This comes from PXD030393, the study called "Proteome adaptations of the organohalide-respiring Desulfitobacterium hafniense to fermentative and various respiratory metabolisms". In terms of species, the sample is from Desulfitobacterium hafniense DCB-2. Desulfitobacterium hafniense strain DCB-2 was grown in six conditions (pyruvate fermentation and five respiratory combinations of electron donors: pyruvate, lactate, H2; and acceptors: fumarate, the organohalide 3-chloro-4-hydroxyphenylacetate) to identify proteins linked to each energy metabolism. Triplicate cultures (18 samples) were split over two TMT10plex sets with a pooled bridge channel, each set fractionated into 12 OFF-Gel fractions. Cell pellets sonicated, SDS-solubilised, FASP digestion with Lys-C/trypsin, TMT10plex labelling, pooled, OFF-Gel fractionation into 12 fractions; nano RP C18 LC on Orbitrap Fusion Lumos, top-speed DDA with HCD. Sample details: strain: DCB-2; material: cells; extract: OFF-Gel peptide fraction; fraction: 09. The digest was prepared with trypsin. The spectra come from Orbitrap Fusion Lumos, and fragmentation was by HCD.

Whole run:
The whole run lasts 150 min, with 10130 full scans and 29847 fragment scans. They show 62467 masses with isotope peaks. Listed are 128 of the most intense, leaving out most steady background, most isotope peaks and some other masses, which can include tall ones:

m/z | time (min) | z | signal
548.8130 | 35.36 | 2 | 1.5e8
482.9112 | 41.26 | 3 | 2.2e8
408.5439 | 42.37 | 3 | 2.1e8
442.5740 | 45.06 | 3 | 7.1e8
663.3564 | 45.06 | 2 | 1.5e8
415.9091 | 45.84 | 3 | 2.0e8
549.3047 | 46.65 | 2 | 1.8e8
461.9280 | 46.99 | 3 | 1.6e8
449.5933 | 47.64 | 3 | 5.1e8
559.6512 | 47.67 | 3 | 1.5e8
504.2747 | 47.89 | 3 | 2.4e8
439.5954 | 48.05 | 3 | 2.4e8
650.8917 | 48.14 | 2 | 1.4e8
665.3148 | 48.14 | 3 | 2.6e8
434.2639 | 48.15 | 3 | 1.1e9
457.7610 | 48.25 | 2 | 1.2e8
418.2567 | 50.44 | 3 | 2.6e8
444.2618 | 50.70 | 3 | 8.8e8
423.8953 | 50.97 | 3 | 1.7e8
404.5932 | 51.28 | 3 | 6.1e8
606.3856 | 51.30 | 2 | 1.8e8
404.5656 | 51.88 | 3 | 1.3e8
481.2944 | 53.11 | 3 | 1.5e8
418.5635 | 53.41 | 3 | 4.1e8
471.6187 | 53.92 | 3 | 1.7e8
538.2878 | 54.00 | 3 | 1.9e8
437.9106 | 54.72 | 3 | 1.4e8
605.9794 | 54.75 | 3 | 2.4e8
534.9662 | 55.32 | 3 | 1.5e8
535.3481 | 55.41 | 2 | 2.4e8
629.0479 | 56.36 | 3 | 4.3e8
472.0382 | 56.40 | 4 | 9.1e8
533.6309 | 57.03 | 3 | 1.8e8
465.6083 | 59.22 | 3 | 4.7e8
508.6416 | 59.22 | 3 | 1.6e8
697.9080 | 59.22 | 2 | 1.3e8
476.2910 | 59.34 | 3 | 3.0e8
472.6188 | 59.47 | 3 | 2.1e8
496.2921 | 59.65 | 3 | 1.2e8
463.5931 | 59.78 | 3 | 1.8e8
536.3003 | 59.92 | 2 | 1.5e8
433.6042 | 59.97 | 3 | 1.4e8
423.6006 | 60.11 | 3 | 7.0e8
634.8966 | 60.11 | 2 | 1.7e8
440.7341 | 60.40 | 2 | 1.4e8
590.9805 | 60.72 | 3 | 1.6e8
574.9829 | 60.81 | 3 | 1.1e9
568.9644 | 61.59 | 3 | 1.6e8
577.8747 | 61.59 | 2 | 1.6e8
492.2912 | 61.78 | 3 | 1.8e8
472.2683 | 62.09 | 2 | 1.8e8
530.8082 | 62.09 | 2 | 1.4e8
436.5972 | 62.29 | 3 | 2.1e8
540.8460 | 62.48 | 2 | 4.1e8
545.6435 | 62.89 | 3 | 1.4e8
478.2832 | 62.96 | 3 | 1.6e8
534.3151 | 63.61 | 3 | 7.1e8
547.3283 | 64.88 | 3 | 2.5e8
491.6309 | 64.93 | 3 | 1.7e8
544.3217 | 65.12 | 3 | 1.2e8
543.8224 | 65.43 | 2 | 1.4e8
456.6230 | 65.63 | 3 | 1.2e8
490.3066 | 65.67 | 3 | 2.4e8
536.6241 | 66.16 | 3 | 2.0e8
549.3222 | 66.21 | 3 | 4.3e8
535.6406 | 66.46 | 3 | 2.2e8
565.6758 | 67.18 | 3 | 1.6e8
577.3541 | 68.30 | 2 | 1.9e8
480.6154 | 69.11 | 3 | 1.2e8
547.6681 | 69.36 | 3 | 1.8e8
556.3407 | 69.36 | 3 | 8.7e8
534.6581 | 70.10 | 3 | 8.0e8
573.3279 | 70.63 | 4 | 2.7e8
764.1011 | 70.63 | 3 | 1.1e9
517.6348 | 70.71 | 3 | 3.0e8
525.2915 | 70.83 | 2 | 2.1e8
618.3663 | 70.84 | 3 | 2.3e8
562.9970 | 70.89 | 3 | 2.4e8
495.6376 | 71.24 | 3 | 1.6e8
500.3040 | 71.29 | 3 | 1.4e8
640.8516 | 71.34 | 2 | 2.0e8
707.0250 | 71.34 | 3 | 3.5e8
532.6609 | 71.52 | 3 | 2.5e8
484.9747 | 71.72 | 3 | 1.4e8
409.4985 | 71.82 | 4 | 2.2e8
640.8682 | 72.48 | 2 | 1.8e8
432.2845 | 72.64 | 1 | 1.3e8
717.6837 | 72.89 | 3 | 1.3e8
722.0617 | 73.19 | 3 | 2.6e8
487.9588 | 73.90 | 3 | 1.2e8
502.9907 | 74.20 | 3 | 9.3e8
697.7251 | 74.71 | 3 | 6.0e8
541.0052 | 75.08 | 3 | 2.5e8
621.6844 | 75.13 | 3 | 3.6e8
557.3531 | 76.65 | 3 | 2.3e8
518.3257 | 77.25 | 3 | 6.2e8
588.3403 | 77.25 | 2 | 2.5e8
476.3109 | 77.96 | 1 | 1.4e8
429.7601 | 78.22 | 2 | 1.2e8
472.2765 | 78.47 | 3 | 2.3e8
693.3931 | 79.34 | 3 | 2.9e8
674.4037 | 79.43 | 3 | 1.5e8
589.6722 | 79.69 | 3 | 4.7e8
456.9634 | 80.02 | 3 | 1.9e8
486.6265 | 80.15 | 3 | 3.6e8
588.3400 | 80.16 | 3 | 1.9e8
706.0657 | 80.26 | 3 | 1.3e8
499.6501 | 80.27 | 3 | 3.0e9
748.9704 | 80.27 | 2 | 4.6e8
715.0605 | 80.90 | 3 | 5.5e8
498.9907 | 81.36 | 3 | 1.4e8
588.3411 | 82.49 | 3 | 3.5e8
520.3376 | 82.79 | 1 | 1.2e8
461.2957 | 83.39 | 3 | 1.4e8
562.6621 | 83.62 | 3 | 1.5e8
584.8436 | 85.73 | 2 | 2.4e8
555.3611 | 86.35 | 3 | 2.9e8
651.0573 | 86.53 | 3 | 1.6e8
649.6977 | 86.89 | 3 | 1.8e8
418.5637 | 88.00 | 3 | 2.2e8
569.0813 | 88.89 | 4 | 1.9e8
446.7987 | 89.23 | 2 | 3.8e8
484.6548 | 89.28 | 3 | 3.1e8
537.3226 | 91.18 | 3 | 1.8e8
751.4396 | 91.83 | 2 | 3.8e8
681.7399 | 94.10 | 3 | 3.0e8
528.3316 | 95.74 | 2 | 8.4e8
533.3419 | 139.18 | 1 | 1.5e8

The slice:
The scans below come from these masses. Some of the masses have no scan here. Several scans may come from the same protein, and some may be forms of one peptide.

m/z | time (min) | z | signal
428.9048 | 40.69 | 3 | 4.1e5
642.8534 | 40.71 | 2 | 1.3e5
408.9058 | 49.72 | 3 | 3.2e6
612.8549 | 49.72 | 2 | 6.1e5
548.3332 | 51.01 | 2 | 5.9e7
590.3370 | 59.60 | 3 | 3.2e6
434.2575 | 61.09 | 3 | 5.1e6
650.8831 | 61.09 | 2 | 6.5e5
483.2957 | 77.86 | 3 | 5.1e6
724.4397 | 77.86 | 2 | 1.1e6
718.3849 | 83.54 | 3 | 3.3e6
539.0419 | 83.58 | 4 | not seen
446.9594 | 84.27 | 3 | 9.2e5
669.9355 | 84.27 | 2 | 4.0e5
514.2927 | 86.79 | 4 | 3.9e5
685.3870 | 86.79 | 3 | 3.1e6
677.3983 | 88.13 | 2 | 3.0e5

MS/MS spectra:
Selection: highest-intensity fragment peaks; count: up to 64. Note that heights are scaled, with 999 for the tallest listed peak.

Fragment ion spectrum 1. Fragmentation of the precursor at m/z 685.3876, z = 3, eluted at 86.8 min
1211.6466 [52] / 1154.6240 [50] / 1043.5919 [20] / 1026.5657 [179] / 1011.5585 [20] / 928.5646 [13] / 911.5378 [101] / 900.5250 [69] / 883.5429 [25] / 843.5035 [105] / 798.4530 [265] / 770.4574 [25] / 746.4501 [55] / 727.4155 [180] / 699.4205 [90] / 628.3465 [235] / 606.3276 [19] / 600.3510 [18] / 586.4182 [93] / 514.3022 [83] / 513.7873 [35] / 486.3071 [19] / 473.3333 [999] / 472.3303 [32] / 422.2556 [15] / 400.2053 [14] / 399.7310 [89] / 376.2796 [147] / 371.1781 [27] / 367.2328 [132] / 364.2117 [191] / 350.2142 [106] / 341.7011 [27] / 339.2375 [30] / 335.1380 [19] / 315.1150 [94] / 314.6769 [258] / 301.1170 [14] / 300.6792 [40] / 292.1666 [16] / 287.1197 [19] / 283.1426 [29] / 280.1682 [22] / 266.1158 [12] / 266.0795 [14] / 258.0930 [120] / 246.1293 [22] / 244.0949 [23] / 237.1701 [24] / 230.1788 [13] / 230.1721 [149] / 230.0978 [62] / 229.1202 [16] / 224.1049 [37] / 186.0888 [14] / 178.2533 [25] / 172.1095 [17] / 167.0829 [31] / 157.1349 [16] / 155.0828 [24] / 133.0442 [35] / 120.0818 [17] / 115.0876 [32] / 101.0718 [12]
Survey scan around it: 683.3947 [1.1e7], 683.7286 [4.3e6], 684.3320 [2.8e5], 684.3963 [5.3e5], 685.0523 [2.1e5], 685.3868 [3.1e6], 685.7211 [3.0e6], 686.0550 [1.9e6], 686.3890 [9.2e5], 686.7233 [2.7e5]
Interpreted peaks: 376.2796 y1; 473.3333 y2; 237.1701 y2 2+; 586.4182 y3; 746.4501 y4; 843.5035 y5; 422.2556 y5 2+; 900.5250 y6; 367.2328 b1; 514.3022 b2; 628.3465 b3; 314.6769 b3 2+; 727.4155 b4; 364.2117 b4 2+; 798.4530 b5; 399.7310 b5 2+; 911.5378 b6; 1026.5657 b7; 513.7873 b7 2+; 1154.6240 b8; 1211.6466 b9; 606.3276 b9 2+; 1011.5585 y7-NH3; 339.2375 a1; 486.3071 a2; 600.3510 a3; 699.4205 a4; 770.4574 a5; 883.5429 a6; 155.0828 internal-GP; 186.0888 internal-QG; 229.1202 internal-LD; 230.0978 internal-PC(cam)-CO; 244.0949 internal-DQ; 258.0930 internal-PC(cam); 283.1426 internal-QGP; 301.1170 internal-DQG; 315.1150 internal-GPC(cam); 371.1781 internal-PC(cam)L; 101.0718 imm Q; 120.0818 imm F; 133.0442 imm C(cam); 230.1721 intact tag
First choice: (tmt)-HFNVALDQGPC(cam)LPK(tmt) [99%]
From: Radical SAM domain protein (Dhaf_4919, B8G0H7)

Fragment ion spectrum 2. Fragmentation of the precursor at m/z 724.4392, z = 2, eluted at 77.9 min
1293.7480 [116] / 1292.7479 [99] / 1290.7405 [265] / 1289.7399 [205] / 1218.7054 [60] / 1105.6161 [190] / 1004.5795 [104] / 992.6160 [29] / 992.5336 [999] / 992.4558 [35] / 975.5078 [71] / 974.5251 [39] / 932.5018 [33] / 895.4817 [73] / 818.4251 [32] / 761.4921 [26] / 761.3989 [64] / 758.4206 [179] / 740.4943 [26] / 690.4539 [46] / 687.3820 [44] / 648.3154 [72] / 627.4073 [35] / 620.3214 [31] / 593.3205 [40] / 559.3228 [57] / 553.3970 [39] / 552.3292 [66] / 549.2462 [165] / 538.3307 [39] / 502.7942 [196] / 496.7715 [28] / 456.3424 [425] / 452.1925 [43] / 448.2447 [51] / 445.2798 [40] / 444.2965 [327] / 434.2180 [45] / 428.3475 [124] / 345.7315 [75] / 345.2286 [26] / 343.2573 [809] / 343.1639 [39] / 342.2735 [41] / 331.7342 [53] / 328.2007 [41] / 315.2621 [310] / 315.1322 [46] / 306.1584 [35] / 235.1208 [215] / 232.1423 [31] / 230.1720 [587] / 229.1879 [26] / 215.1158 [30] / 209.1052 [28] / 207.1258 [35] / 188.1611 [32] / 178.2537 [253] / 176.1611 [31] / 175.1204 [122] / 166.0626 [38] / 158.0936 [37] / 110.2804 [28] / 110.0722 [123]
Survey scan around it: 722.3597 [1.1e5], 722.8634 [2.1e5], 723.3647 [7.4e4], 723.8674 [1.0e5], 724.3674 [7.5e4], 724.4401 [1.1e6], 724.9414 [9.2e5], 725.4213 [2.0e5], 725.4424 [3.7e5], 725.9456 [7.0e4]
Interpreted peaks: 175.1204 y1; 232.1423 y2; 345.2286 y3; 444.2965 y4; 559.3228 y5; 687.3820 y6; 758.4206 y7; 895.4817 y8; 448.2447 y8 2+; 992.5336 y9; 496.7715 y9 2+; 1105.6161 y10; 343.2573 b1; 456.3424 b2; 553.3970 b3; 690.4539 b4; 761.4921 b5; 445.2798 b6 2+; 1004.5795 b7; 502.7942 b7 2+; 552.3292 b8 2+; 158.0936 y1-NH3; 215.1158 y2-NH3; 328.2007 y3-NH3; 974.5251 y9-H2O; 975.5078 y9-NH3; 315.2621 a1; 428.3475 a2; 207.1258 internal-PH-CO; 209.1052 internal-HA; 235.1208 internal-PH; 306.1584 internal-PHA; 315.1322 internal-AQD; 343.1639 internal-QDV; 434.2180 internal-PHAQ; 452.1925 internal-HAQD; 549.2462 internal-PHAQD; 648.3154 internal-PHAQDV; 110.0722 imm H; 230.1720 intact tag
First choice: (tmt)-LIPHAQDVIGR [99%]
From: ABC transporter related (Dhaf_4261, B8FUJ6)

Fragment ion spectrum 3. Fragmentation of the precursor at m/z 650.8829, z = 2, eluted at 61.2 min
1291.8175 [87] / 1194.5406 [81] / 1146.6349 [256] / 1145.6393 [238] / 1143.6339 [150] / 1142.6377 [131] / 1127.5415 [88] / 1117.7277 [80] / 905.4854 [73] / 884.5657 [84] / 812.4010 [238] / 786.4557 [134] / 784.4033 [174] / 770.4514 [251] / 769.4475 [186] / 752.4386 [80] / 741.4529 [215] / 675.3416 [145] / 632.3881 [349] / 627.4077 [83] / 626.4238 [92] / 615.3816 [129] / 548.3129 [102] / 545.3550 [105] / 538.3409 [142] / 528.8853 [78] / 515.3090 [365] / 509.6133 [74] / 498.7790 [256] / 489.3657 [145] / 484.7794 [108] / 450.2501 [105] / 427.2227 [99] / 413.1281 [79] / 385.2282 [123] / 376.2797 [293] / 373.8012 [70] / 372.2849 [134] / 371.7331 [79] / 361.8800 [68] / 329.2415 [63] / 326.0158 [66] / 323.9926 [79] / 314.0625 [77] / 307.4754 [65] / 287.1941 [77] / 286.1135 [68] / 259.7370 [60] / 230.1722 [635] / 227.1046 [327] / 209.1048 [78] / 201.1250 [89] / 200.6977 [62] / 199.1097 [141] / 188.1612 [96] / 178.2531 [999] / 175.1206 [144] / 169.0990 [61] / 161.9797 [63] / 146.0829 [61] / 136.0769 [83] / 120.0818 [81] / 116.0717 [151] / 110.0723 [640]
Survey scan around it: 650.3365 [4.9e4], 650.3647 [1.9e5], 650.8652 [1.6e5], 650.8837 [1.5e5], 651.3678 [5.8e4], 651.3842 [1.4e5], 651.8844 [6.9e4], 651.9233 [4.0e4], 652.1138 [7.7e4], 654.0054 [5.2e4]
Interpreted peaks: 376.2797 y1; 489.3657 y2; 626.4238 y3; 786.4557 y4; 287.1941 b1; 515.3090 b3; 675.3416 b4; 812.4010 b5; 498.7790 y6-H2O 2+; 372.2849 a2; 784.4033 a5; 413.1281 internal-DC(cam)H; 110.0723 imm H; 230.1722 intact tag
First choice: (tmt)-GIDC(cam)HIK(tmt) [95%]
From: ABC transporter related (Dhaf_4750, B8FYZ3)

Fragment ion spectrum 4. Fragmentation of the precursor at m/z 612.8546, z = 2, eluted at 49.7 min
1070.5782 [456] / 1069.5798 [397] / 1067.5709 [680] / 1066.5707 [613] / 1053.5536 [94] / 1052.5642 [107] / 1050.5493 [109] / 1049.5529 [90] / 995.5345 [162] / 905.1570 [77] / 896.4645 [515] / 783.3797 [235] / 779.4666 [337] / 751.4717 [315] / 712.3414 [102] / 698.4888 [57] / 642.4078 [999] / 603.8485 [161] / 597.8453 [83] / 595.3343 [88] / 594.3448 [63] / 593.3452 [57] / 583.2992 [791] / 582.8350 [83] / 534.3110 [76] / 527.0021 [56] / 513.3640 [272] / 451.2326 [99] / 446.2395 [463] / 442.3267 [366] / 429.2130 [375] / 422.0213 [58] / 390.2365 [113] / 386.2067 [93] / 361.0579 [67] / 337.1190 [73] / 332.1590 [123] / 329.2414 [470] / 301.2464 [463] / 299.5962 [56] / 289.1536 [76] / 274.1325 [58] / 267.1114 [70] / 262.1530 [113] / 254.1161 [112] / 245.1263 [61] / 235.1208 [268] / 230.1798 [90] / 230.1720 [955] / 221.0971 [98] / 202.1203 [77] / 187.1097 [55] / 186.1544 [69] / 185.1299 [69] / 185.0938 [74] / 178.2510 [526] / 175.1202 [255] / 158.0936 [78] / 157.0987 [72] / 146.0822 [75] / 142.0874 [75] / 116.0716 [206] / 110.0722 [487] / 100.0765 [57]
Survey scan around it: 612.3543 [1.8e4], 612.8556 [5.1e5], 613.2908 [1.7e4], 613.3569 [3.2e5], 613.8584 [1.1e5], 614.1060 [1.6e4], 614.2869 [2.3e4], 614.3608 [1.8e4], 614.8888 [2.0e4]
Interpreted peaks: 175.1202 y1; 262.1530 y2; 446.2395 y4; 583.2992 y5; 712.3414 y6; 783.3797 y7; 896.4645 y8; 329.2414 b1; 442.3267 b2; 513.3640 b3; 642.4078 b4; 779.4666 b5; 390.2365 b5 2+; 158.0936 y1-NH3; 245.1263 y2-NH3; 332.1590 y3-NH3; 429.2130 y4-NH3; 301.2464 a1; 751.4717 a5; 603.8485 parent-H2O 2+; 157.0987 internal-PS-CO; 185.0938 internal-PS; 185.1299 internal-LA; 235.1208 internal-HP; 267.1114 internal-EH; 451.2326 internal-LAEH; 110.0722 imm H; 230.1720 intact tag
First choice: (tmt)-VLAEHPSSR [99%]
From: HTH-type transcriptional regulatory protein TyrR (Dhaf_1326, B8G264)

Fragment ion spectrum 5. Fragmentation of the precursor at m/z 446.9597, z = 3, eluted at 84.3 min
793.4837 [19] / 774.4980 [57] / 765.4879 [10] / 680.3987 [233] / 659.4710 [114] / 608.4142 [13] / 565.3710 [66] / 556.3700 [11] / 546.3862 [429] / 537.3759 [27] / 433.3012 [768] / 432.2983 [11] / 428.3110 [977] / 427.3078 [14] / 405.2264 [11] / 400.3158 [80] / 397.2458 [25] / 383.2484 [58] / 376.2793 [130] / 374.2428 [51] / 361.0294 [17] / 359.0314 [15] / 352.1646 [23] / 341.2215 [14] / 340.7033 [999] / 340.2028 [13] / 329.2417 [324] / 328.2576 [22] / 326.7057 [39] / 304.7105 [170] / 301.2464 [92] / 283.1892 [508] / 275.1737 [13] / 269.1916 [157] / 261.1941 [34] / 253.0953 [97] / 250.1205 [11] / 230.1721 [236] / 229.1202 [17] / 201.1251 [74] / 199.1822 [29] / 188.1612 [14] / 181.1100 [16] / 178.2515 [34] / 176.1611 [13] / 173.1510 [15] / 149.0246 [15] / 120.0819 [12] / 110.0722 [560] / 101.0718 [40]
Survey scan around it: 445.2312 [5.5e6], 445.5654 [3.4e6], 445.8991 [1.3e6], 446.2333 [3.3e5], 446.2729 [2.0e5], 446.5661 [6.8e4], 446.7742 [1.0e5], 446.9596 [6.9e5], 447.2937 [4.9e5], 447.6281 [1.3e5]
Interpreted peaks: 376.2793 y1; 433.3012 y2; 546.3862 y3; 659.4710 y4; 774.4980 y5; 329.2417 b1; 428.3110 b2; 565.3710 b3; 283.1892 b3 2+; 680.3987 b4; 340.7033 b4 2+; 793.4837 b5; 397.2458 b5 2+; 301.2464 a1; 400.3158 a2; 537.3759 a3; 765.4879 a5; 201.1251 internal-DL-CO; 229.1202 internal-DL; 253.0953 internal-HD; 352.1646 internal-VHD; 110.0722 imm H; 230.1721 intact tag
First choice: (tmt)-VVHDLLGK(tmt) [99%]
From: Serine protease (Dhaf_3307, B8G2H5)

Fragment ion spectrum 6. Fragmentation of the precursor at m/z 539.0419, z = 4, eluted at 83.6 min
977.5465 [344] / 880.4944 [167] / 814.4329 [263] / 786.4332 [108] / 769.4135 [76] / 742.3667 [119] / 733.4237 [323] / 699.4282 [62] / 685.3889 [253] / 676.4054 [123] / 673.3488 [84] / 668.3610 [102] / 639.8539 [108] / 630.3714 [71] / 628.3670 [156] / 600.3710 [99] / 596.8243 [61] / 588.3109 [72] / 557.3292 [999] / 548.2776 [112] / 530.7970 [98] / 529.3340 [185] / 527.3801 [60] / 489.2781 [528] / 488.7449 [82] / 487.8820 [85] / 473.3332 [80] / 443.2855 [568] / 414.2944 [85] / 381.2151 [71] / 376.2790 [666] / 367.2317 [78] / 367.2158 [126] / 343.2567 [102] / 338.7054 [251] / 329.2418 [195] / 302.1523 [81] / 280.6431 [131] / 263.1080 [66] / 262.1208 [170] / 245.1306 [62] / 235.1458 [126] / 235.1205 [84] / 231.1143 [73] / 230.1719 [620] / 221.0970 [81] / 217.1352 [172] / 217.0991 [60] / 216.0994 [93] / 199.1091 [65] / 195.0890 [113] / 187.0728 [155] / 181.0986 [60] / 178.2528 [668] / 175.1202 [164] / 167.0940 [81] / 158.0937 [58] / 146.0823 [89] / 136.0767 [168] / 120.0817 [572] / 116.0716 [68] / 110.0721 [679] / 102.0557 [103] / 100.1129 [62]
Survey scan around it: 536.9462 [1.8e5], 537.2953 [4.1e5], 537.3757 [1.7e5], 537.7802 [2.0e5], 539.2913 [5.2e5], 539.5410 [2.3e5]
Interpreted peaks: 376.2790 y1; 676.4054 y3; 338.7054 y3 2+; 733.4237 y4; 367.2158 y4 2+; 880.4944 y5; 977.5465 y6; 489.2781 y6 2+; 596.8243 y8 2+; 329.2418 b1; 443.2855 b2; 557.3292 b3; 628.3670 b4; 685.3889 b5; 814.4329 b6; 530.7970 y7-H2O 2+; 588.3109 y8-NH3 2+; 668.3610 b5-NH3; 529.3340 a3; 600.3710 a4; 786.4332 a6; 167.0940 internal-GH-CO; 181.0986 internal-TP-H2O; 187.0728 internal-GE; 195.0890 internal-GH; 199.1091 internal-TP; 216.0994 internal-NT; 217.1352 internal-PF-CO; 245.1306 internal-PF; 262.1208 internal-FN; 302.1523 internal-PFG; 102.0557 imm E; 110.0721 imm H; 120.0817 imm F; 136.0767 imm Y; 230.1719 intact tag
First choice: (tmt)-VNNAGEFNTPFGHYK(tmt) [99%]
From: Site-specific DNA-methyltransferase (adenine-specific) (Dhaf_0179, B8FZG4)

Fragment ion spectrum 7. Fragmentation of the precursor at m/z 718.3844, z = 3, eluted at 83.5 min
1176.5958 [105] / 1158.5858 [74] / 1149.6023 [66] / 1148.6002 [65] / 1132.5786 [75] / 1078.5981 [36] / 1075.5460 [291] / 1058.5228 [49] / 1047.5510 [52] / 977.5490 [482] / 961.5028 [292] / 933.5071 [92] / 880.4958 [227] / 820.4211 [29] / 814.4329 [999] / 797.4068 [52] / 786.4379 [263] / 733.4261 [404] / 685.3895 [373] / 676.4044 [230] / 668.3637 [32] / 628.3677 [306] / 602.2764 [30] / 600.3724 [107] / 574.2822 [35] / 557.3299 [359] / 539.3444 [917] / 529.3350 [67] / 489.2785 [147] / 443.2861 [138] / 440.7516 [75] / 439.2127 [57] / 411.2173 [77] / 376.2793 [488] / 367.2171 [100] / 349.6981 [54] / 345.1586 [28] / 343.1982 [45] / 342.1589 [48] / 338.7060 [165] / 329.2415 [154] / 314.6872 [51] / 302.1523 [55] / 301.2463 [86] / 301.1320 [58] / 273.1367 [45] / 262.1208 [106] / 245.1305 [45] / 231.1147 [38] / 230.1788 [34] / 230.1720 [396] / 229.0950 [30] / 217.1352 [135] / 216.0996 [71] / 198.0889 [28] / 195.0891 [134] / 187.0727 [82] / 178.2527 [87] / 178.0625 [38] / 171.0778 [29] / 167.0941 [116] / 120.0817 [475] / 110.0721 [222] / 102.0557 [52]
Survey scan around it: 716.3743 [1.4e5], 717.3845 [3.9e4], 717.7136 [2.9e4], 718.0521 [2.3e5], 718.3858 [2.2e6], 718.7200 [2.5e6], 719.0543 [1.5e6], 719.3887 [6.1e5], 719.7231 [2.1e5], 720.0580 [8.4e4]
The same neutral mass as scan 6, in a different charge state and at about the same time. Shared peaks include scan 6's y1, y3, y3 2+, y4, y4 2+, y5, y6 and y6 2+.
Interpreted peaks: 376.2793 y1; 539.3444 y2; 676.4044 y3; 338.7060 y3 2+; 733.4261 y4; 367.2171 y4 2+; 880.4958 y5; 440.7516 y5 2+; 977.5490 y6; 489.2785 y6 2+; 1078.5981 y7; 329.2415 b1; 443.2861 b2; 557.3299 b3; 628.3677 b4; 685.3895 b5; 814.4329 b6; 961.5028 b7; 1075.5460 b8; 1176.5958 b9; 668.3637 b5-NH3; 797.4068 b6-NH3; 1058.5228 b8-NH3; 1158.5858 b9-H2O; 301.2463 a1; 529.3350 a3; 600.3724 a4; 786.4379 a6; 933.5071 a7; 1047.5510 a8; 1148.6002 a9; 167.0941 internal-GH-CO; 187.0727 internal-GE; 195.0891 internal-GH; 198.0889 internal-NT-H2O; 216.0996 internal-NT; 217.1352 internal-PF-CO; 229.0950 internal-NN; 245.1305 internal-PF; 262.1208 internal-FN; 273.1367 internal-HY-CO; 301.1320 internal-HY; 302.1523 internal-PFG; 342.1589 internal-FGH; 439.2127 internal-PFGH; 602.2764 internal-PFGHY; 102.0557 imm E; 110.0721 imm H; 120.0817 imm F; 230.1720 intact tag; 1149.6023 a9 M+1
First choice: (tmt)-VNNAGEFNTPFGHYK(tmt) [99%]
From: Site-specific DNA-methyltransferase (adenine-specific) (Dhaf_0179, B8FZG4)

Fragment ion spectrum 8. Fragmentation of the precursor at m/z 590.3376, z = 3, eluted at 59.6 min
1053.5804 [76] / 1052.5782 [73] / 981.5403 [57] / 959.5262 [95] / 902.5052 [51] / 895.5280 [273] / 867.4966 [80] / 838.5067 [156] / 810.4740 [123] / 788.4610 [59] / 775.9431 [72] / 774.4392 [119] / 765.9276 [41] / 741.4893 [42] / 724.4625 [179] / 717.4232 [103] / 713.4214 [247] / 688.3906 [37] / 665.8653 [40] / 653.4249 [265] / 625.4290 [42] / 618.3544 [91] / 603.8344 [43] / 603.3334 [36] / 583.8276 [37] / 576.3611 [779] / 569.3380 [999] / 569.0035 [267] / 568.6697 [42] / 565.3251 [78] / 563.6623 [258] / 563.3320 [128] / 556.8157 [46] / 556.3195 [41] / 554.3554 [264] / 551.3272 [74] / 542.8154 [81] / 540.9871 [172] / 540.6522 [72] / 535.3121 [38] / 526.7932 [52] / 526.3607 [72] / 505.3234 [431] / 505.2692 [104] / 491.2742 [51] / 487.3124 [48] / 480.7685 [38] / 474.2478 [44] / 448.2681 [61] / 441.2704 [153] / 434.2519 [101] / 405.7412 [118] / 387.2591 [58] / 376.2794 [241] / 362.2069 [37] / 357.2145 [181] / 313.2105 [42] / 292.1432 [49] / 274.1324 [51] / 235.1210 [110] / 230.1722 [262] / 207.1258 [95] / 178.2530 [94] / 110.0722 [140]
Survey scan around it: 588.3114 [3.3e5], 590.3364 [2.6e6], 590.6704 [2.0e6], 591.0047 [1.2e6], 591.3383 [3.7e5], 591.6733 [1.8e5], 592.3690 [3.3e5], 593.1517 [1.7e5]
Interpreted peaks: 376.2794 y1; 505.3234 y2; 576.3611 y3; 713.4214 y4; 357.2145 y4 2+; 810.4740 y5; 405.7412 y5 2+; 867.4966 y6; 434.2519 y6 2+; 981.5403 y7; 491.2742 y7 2+; 1052.5782 y8; 526.7932 y8 2+; 505.2692 b2; 618.3544 b3; 717.4232 b4; 788.4610 b5; 902.5052 b6; 959.5262 b7; 487.3124 y2-H2O; 688.3906 y11-NH3 2+; 441.2704 b2-CH4SO; 554.3554 b3-CH4SO; 653.4249 b4-CH4SO; 724.4625 b5-CH4SO; 838.5067 b6-CH4SO; 895.5280 b7-CH4SO; 569.0035 parent-CH4SO 3+; 292.1432 internal-GPH; 110.0722 imm H; 230.1722 intact tag; 1053.5804 y8 M+1
First choice: (tmt)-M(ox)QLVANGPHAEK(tmt) [99%]
From: Serine protease (Dhaf_3307, B8G2H5)

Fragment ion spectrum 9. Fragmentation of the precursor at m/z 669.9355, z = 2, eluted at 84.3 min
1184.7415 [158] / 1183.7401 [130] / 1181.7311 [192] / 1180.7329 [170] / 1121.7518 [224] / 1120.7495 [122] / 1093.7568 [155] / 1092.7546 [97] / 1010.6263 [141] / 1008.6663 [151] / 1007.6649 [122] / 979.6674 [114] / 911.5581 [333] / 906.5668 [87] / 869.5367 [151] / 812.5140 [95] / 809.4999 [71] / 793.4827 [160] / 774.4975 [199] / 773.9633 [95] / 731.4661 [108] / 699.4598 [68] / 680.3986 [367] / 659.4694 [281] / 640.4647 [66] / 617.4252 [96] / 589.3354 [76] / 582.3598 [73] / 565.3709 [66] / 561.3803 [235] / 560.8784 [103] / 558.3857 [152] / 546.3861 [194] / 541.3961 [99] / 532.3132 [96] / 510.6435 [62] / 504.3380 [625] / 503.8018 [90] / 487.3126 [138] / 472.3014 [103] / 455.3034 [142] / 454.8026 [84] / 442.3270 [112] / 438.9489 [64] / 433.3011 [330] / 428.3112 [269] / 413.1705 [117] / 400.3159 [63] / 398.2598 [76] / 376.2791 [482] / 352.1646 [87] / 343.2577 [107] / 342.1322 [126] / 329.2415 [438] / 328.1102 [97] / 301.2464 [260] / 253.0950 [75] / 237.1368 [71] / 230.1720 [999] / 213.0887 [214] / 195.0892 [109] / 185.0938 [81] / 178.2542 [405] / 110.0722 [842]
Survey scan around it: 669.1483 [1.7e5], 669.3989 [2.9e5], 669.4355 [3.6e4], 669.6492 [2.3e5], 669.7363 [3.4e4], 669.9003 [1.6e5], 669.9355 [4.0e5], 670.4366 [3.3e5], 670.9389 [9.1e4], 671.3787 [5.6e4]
Same neutral mass as scan 5, in a different charge state and at about the same time. Shared peaks include scan 5's b3, b4, b5, y1, y2, y3, y4 and y5.
Interpreted peaks: 376.2791 y1; 433.3011 y2; 546.3861 y3; 659.4694 y4; 774.4975 y5; 911.5581 y6; 1010.6263 y7; 329.2415 b1; 428.3112 b2; 565.3709 b3; 680.3986 b4; 793.4827 b5; 906.5668 b6; 301.2464 a1; 400.3159 a2; 352.1646 internal-VHD; 110.0722 imm H; 230.1720 intact tag
First choice: (tmt)-VVHDLLGK(tmt) [99%]
From: Serine protease (Dhaf_3307, B8G2H5)

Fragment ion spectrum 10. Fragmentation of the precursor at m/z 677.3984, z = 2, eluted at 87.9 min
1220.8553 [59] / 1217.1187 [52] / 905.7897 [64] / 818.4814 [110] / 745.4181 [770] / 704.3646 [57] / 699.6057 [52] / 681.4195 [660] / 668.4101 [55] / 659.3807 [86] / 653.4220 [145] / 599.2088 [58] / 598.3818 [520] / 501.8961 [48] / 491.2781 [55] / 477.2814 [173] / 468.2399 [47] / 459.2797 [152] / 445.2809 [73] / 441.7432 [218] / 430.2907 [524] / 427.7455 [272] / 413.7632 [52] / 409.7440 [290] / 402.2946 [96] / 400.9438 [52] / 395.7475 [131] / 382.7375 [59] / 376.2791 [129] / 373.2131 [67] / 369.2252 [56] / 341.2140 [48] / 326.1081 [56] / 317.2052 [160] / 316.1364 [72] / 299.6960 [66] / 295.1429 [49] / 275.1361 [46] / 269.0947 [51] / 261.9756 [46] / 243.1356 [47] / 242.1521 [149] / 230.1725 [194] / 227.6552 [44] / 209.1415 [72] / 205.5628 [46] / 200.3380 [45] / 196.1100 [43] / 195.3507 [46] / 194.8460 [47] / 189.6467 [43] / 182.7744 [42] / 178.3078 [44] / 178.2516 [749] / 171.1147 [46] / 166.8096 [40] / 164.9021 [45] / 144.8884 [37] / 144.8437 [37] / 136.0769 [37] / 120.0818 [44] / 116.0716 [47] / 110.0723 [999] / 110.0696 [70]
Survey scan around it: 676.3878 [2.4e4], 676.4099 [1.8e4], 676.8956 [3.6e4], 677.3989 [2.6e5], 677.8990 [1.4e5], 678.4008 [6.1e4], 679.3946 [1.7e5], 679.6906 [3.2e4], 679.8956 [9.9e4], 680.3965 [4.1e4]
Interpreted peaks: nothing assigned
First choice: no confident match

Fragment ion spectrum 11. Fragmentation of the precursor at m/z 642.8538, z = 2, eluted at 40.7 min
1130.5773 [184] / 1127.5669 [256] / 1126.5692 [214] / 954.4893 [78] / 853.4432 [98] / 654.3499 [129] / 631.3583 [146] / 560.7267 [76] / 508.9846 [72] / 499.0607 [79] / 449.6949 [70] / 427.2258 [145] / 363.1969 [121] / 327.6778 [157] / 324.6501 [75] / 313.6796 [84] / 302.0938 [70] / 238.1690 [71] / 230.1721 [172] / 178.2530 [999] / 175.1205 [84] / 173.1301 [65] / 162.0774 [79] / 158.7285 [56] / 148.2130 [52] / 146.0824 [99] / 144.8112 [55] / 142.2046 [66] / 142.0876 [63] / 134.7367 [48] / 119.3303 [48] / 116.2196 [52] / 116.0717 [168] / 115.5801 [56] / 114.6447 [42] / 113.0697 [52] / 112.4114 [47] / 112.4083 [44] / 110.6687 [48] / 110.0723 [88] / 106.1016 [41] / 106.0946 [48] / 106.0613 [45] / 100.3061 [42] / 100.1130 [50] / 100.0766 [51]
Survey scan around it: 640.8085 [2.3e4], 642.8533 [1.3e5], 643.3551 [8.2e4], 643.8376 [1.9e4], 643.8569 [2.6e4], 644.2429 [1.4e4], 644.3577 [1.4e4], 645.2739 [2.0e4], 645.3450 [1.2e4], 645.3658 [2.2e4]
Interpreted peaks: 175.1205 y1; 631.3583 y6; 954.4893 y9; 654.3499 b4; 363.1969 b5 2+; 853.4432 b6; 427.2258 b6 2+; 110.0723 imm H; 230.1721 intact tag
First choice: (tmt)-TGHEAQLSGR [98%]
From: EamA domain-containing protein (Dhaf_2039, B8FRT8)

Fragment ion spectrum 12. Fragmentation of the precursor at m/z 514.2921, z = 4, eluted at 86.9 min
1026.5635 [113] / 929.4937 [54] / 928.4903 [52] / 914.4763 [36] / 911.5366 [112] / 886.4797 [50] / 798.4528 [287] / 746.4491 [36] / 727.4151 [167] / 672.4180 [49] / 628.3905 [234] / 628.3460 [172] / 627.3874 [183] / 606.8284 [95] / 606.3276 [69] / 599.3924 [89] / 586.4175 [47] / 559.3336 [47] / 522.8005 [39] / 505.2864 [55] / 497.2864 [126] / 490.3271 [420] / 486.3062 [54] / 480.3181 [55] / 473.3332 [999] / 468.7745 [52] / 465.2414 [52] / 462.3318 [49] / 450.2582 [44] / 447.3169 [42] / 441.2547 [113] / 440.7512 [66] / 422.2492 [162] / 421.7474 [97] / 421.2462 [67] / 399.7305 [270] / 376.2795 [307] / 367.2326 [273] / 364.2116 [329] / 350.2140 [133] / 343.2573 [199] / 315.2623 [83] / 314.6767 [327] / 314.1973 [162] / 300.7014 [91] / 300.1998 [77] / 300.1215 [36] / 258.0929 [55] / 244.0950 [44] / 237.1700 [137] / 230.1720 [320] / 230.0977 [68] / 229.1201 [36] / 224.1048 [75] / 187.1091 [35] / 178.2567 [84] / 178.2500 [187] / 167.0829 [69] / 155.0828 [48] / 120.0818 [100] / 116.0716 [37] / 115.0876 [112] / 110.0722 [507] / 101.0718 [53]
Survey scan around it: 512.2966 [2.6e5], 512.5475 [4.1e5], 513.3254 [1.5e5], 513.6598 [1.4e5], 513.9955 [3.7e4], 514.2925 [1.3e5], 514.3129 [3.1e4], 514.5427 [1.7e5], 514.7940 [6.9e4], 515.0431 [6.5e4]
Same neutral mass as scan 1, in a different charge state and at about the same time. Recurring here: scan 1's b6, b7, b9 2+, y1, y2, y2 2+, y3 and y4.
Interpreted peaks: 376.2795 y1; 473.3332 y2; 237.1700 y2 2+; 586.4175 y3; 746.4491 y4; 367.2326 b1; 628.3460 b3; 314.6767 b3 2+; 727.4151 b4; 364.2116 b4 2+; 798.4528 b5; 399.7305 b5 2+; 911.5366 b6; 1026.5635 b7; 606.3276 b9 2+; 486.3062 a2; 155.0828 internal-GP; 229.1201 internal-LD; 230.0977 internal-PC(cam)-CO; 244.0950 internal-DQ; 258.0929 internal-PC(cam); 101.0718 imm Q; 110.0722 imm H; 120.0818 imm F; 230.1720 intact tag; 606.8284 b9 2+ M+1
First choice: (tmt)-HFNVALDQGPC(cam)LPK(tmt) [99%]
From: Radical SAM domain protein (Dhaf_4919, B8G0H7)

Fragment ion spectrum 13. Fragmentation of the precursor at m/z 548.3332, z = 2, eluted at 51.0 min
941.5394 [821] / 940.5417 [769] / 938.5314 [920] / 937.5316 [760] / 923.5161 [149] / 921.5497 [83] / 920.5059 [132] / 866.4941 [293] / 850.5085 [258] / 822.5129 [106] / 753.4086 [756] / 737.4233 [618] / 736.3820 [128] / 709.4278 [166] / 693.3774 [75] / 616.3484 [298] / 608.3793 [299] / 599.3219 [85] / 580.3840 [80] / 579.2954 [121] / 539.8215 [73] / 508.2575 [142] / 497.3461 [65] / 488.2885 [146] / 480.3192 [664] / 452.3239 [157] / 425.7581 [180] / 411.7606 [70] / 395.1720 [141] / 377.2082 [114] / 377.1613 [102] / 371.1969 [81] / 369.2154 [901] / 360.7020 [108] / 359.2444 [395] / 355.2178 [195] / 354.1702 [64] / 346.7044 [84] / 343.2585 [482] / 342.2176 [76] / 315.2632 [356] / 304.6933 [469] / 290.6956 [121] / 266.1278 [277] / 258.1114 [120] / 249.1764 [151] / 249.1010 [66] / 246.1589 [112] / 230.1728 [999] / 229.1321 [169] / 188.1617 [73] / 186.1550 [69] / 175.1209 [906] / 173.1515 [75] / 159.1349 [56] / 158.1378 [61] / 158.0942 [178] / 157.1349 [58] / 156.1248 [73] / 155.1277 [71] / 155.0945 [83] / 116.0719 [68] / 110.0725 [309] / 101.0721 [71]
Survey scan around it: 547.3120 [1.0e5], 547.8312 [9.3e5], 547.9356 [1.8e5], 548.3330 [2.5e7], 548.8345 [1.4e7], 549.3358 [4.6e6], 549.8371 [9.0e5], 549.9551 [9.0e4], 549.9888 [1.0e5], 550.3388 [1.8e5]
Interpreted peaks: 175.1209 y1; 246.1589 y2; 359.2444 y3; 488.2885 y4; 616.3484 y5; 753.4086 y6; 377.2082 y6 2+; 343.2585 b1; 480.3192 b2; 608.3793 b3; 737.4233 b4; 369.2154 b4 2+; 850.5085 b5; 425.7581 b5 2+; 921.5497 b6; 158.0942 y1-NH3; 229.1321 y2-NH3; 342.2176 y3-NH3; 599.3219 y5-NH3; 736.3820 y6-NH3; 360.7020 b4-NH3 2+; 315.2632 a1; 452.3239 a2; 580.3840 a3; 709.4278 a4; 822.5129 a5; 539.8215 parent-NH3 2+; 258.1114 internal-QE; 266.1278 internal-HQ; 371.1969 internal-QEL; 377.1613 internal-HQE-H2O; 395.1720 internal-HQE; 508.2575 internal-HQEL; 101.0721 imm Q; 110.0725 imm H; 230.1728 intact tag
First choice: (tmt)-LHQELAR [99%]
From: ATP synthase subunit delta (atpH, B8FZ37)

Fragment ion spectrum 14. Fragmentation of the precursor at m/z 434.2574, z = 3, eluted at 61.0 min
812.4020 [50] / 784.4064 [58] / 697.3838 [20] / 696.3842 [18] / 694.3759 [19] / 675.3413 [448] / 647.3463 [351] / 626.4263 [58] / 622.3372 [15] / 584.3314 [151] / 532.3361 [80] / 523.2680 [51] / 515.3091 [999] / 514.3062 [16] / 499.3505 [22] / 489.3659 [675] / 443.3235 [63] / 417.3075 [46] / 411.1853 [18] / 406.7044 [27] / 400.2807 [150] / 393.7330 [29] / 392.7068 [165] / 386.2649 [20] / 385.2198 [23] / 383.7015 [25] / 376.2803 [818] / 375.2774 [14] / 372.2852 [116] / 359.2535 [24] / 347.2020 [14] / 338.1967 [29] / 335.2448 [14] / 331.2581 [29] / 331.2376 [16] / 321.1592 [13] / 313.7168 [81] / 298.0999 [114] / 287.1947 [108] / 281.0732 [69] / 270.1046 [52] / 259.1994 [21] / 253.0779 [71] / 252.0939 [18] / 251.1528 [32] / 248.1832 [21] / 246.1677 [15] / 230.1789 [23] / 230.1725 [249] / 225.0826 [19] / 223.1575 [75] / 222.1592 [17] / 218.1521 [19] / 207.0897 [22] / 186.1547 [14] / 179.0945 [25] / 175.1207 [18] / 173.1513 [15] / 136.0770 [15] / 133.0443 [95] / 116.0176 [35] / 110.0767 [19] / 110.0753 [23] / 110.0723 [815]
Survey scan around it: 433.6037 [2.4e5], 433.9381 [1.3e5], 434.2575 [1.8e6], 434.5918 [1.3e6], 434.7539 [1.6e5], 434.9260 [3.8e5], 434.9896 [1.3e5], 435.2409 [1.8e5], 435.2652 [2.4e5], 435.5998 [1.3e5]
Same neutral mass as scan 3, in a different charge state and at about the same time. Recurring here: scan 3's b1, b3, b4, b5, y1, y2 and y3.
Interpreted peaks: 376.2803 y1; 489.3659 y2; 626.4263 y3; 313.7168 y3 2+; 393.7330 y4 2+; 287.1947 b1; 400.2807 b2; 515.3091 b3; 675.3413 b4; 812.4020 b5; 406.7044 b5 2+; 359.2535 y1-NH3; 385.2198 y4-NH3 2+; 259.1994 a1; 372.2852 a2; 647.3463 a4; 784.4064 a5; 223.1575 internal-HI-CO; 251.1528 internal-HI; 270.1046 internal-C(cam)H-CO; 298.0999 internal-C(cam)H; 411.1853 internal-C(cam)HI; 110.0723 imm H; 133.0443 imm C(cam); 230.1725 intact tag
First choice: (tmt)-GIDC(cam)HIK(tmt) [99%]
From: ABC transporter related (Dhaf_4750, B8FYZ3)

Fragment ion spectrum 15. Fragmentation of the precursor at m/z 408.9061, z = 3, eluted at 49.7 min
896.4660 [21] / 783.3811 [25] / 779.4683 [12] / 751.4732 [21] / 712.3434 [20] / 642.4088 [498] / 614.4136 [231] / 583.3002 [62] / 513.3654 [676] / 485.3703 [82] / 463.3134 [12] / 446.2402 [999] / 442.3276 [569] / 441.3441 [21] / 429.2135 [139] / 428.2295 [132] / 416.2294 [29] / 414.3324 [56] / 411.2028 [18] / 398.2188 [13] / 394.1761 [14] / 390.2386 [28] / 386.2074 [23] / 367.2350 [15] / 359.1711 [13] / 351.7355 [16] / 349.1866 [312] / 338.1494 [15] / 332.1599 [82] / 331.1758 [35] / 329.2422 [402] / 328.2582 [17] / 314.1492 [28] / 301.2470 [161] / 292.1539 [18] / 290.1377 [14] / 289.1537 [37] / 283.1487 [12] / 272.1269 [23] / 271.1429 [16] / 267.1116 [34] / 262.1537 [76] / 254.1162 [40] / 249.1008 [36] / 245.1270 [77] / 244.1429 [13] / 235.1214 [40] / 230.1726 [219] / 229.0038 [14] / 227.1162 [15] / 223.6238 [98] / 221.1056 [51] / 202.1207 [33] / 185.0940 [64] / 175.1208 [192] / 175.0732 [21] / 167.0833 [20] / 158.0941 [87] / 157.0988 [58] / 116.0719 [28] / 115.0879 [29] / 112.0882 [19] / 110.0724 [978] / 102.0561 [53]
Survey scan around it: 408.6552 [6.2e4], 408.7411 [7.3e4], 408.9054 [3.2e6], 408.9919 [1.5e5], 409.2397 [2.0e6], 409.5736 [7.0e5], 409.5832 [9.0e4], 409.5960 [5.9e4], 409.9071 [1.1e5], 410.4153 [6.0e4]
Same neutral mass as scan 4, in a different charge state and at about the same time. The peaks in common include scan 4's b5 2+, y1, y2, y4, y5, y6, y7 and y8.
Interpreted peaks: 175.1208 y1; 262.1537 y2; 349.1866 y3; 446.2402 y4; 223.6238 y4 2+; 583.3002 y5; 292.1539 y5 2+; 712.3434 y6; 783.3811 y7; 896.4660 y8; 329.2422 b1; 442.3276 b2; 513.3654 b3; 642.4088 b4; 779.4683 b5; 390.2386 b5 2+; 158.0941 y1-NH3; 244.1429 y2-H2O; 245.1270 y2-NH3; 331.1758 y3-H2O; 332.1599 y3-NH3; 428.2295 y4-H2O; 429.2135 y4-NH3; 283.1487 y5-H2O 2+; 301.2470 a1; 414.3324 a2; 485.3703 a3; 614.4136 a4; 751.4732 a5; 157.0988 internal-PS-CO; 167.0833 internal-PS-H2O; 175.0732 internal-SS; 185.0940 internal-PS; 235.1214 internal-HP; 249.1008 internal-EH-H2O; 254.1162 internal-PSS-H2O; 267.1116 internal-EH; 272.1269 internal-PSS; 338.1494 internal-AEH; 102.0561 imm E; 110.0724 imm H; 112.0882 imm R-NH3; 230.1726 intact tag
First choice: (tmt)-VLAEHPSSR [99%]
From: HTH-type transcriptional regulatory protein TyrR (Dhaf_1326, B8G264)

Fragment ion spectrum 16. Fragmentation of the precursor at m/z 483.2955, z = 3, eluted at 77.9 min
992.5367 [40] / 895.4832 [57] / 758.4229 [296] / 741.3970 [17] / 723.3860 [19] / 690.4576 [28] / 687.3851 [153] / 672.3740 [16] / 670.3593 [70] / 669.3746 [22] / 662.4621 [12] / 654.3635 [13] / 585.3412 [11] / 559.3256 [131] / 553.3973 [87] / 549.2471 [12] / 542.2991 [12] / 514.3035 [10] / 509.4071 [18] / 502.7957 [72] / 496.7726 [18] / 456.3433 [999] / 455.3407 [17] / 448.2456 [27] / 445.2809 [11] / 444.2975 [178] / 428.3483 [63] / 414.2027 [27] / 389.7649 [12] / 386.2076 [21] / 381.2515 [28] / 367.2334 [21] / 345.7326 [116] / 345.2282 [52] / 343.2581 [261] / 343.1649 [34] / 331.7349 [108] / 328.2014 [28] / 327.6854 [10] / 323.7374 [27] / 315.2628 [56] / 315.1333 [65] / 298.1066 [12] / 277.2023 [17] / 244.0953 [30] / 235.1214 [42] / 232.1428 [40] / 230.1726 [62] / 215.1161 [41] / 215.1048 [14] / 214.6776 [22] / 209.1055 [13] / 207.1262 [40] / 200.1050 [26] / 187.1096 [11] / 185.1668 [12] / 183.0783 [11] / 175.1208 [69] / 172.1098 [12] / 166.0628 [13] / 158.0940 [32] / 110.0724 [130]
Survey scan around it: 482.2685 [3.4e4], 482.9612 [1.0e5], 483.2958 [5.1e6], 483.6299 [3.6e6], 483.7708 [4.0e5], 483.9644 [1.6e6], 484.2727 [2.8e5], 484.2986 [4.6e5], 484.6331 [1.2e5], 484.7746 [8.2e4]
Same neutral mass as scan 2, at another charge and at about the same time. Shared peaks include scan 2's y4, y5, y6, y7, y8, y8 2+, y9 and y9 2+.
Interpreted peaks: 175.1208 y1; 232.1428 y2; 345.2282 y3; 444.2975 y4; 559.3256 y5; 687.3851 y6; 758.4229 y7; 895.4832 y8; 448.2456 y8 2+; 992.5367 y9; 496.7726 y9 2+; 343.2581 b1; 456.3433 b2; 553.3973 b3; 690.4576 b4; 345.7326 b4 2+; 381.2515 b5 2+; 445.2809 b6 2+; 502.7957 b7 2+; 158.0940 y1-NH3; 215.1161 y2-NH3; 328.2014 y3-NH3; 542.2991 y5-NH3; 669.3746 y6-H2O; 670.3593 y6-NH3; 741.3970 y7-NH3; 315.2628 a1; 428.3483 a2; 662.4621 a4; 172.1098 internal-AQ-CO; 187.1096 internal-DV-CO; 200.1050 internal-AQ; 207.1262 internal-PH-CO; 209.1055 internal-HA; 215.1048 internal-DV; 235.1214 internal-PH; 244.0953 internal-QD; 315.1333 internal-AQD; 343.1649 internal-QDV; 414.2027 internal-AQDV; 549.2471 internal-PHAQD; 110.0724 imm H; 230.1726 intact tag
First choice: (tmt)-LIPHAQDVIGR [99%]
From: ABC transporter related (Dhaf_4261, B8FUJ6)

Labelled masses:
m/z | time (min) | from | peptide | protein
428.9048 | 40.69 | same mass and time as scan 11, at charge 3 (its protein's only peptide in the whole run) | (tmt)-TGHEAQLSGR | EamA domain-containing protein (B8FRT8) (rests on one peptide)
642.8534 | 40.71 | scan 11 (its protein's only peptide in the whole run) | (tmt)-TGHEAQLSGR | EamA domain-containing protein (B8FRT8) (rests on one peptide)
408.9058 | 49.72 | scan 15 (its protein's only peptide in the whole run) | (tmt)-VLAEHPSSR | HTH-type transcriptional regulatory protein TyrR (B8G264) (rests on one peptide)
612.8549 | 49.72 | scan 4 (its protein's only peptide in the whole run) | (tmt)-VLAEHPSSR | HTH-type transcriptional regulatory protein TyrR (B8G264) (rests on one peptide)
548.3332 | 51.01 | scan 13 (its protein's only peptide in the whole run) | (tmt)-LHQELAR | atpH (rests on one peptide)
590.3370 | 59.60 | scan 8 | (tmt)-M(ox)QLVANGPHAEK(tmt) | Serine protease (B8G2H5)
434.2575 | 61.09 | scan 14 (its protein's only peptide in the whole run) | (tmt)-GIDC(cam)HIK(tmt) | ABC transporter related (B8FYZ3) (rests on one peptide)
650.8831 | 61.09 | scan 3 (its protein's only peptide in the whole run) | (tmt)-GIDC(cam)HIK(tmt) | ABC transporter related (B8FYZ3) (rests on one peptide)
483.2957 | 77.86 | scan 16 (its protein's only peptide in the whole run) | (tmt)-LIPHAQDVIGR | ABC transporter related (B8FUJ6) (rests on one peptide)
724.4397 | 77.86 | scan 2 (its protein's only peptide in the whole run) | (tmt)-LIPHAQDVIGR | ABC transporter related (B8FUJ6) (rests on one peptide)
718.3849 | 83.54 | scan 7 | (tmt)-VNNAGEFNTPFGHYK(tmt) | Site-specific DNA-methyltransferase (adenine-specific) (B8FZG4)
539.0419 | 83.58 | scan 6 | (tmt)-VNNAGEFNTPFGHYK(tmt) | Site-specific DNA-methyltransferase (adenine-specific) (B8FZG4)
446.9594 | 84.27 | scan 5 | (tmt)-VVHDLLGK(tmt) | Serine protease (B8G2H5)
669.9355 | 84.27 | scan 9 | (tmt)-VVHDLLGK(tmt) | Serine protease (B8G2H5)
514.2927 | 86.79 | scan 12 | (tmt)-HFNVALDQGPC(cam)LPK(tmt) | Radical SAM domain protein (B8G0H7)
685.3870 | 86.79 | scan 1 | (tmt)-HFNVALDQGPC(cam)LPK(tmt) | Radical SAM domain protein (B8G0H7)
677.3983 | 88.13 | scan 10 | unlabelled | -

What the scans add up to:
- Scans 5, 8 and 9: 2 peptides of Serine protease (Dhaf_3307, B8G2H5). These scans cover residues 735-754 of its 929 residues.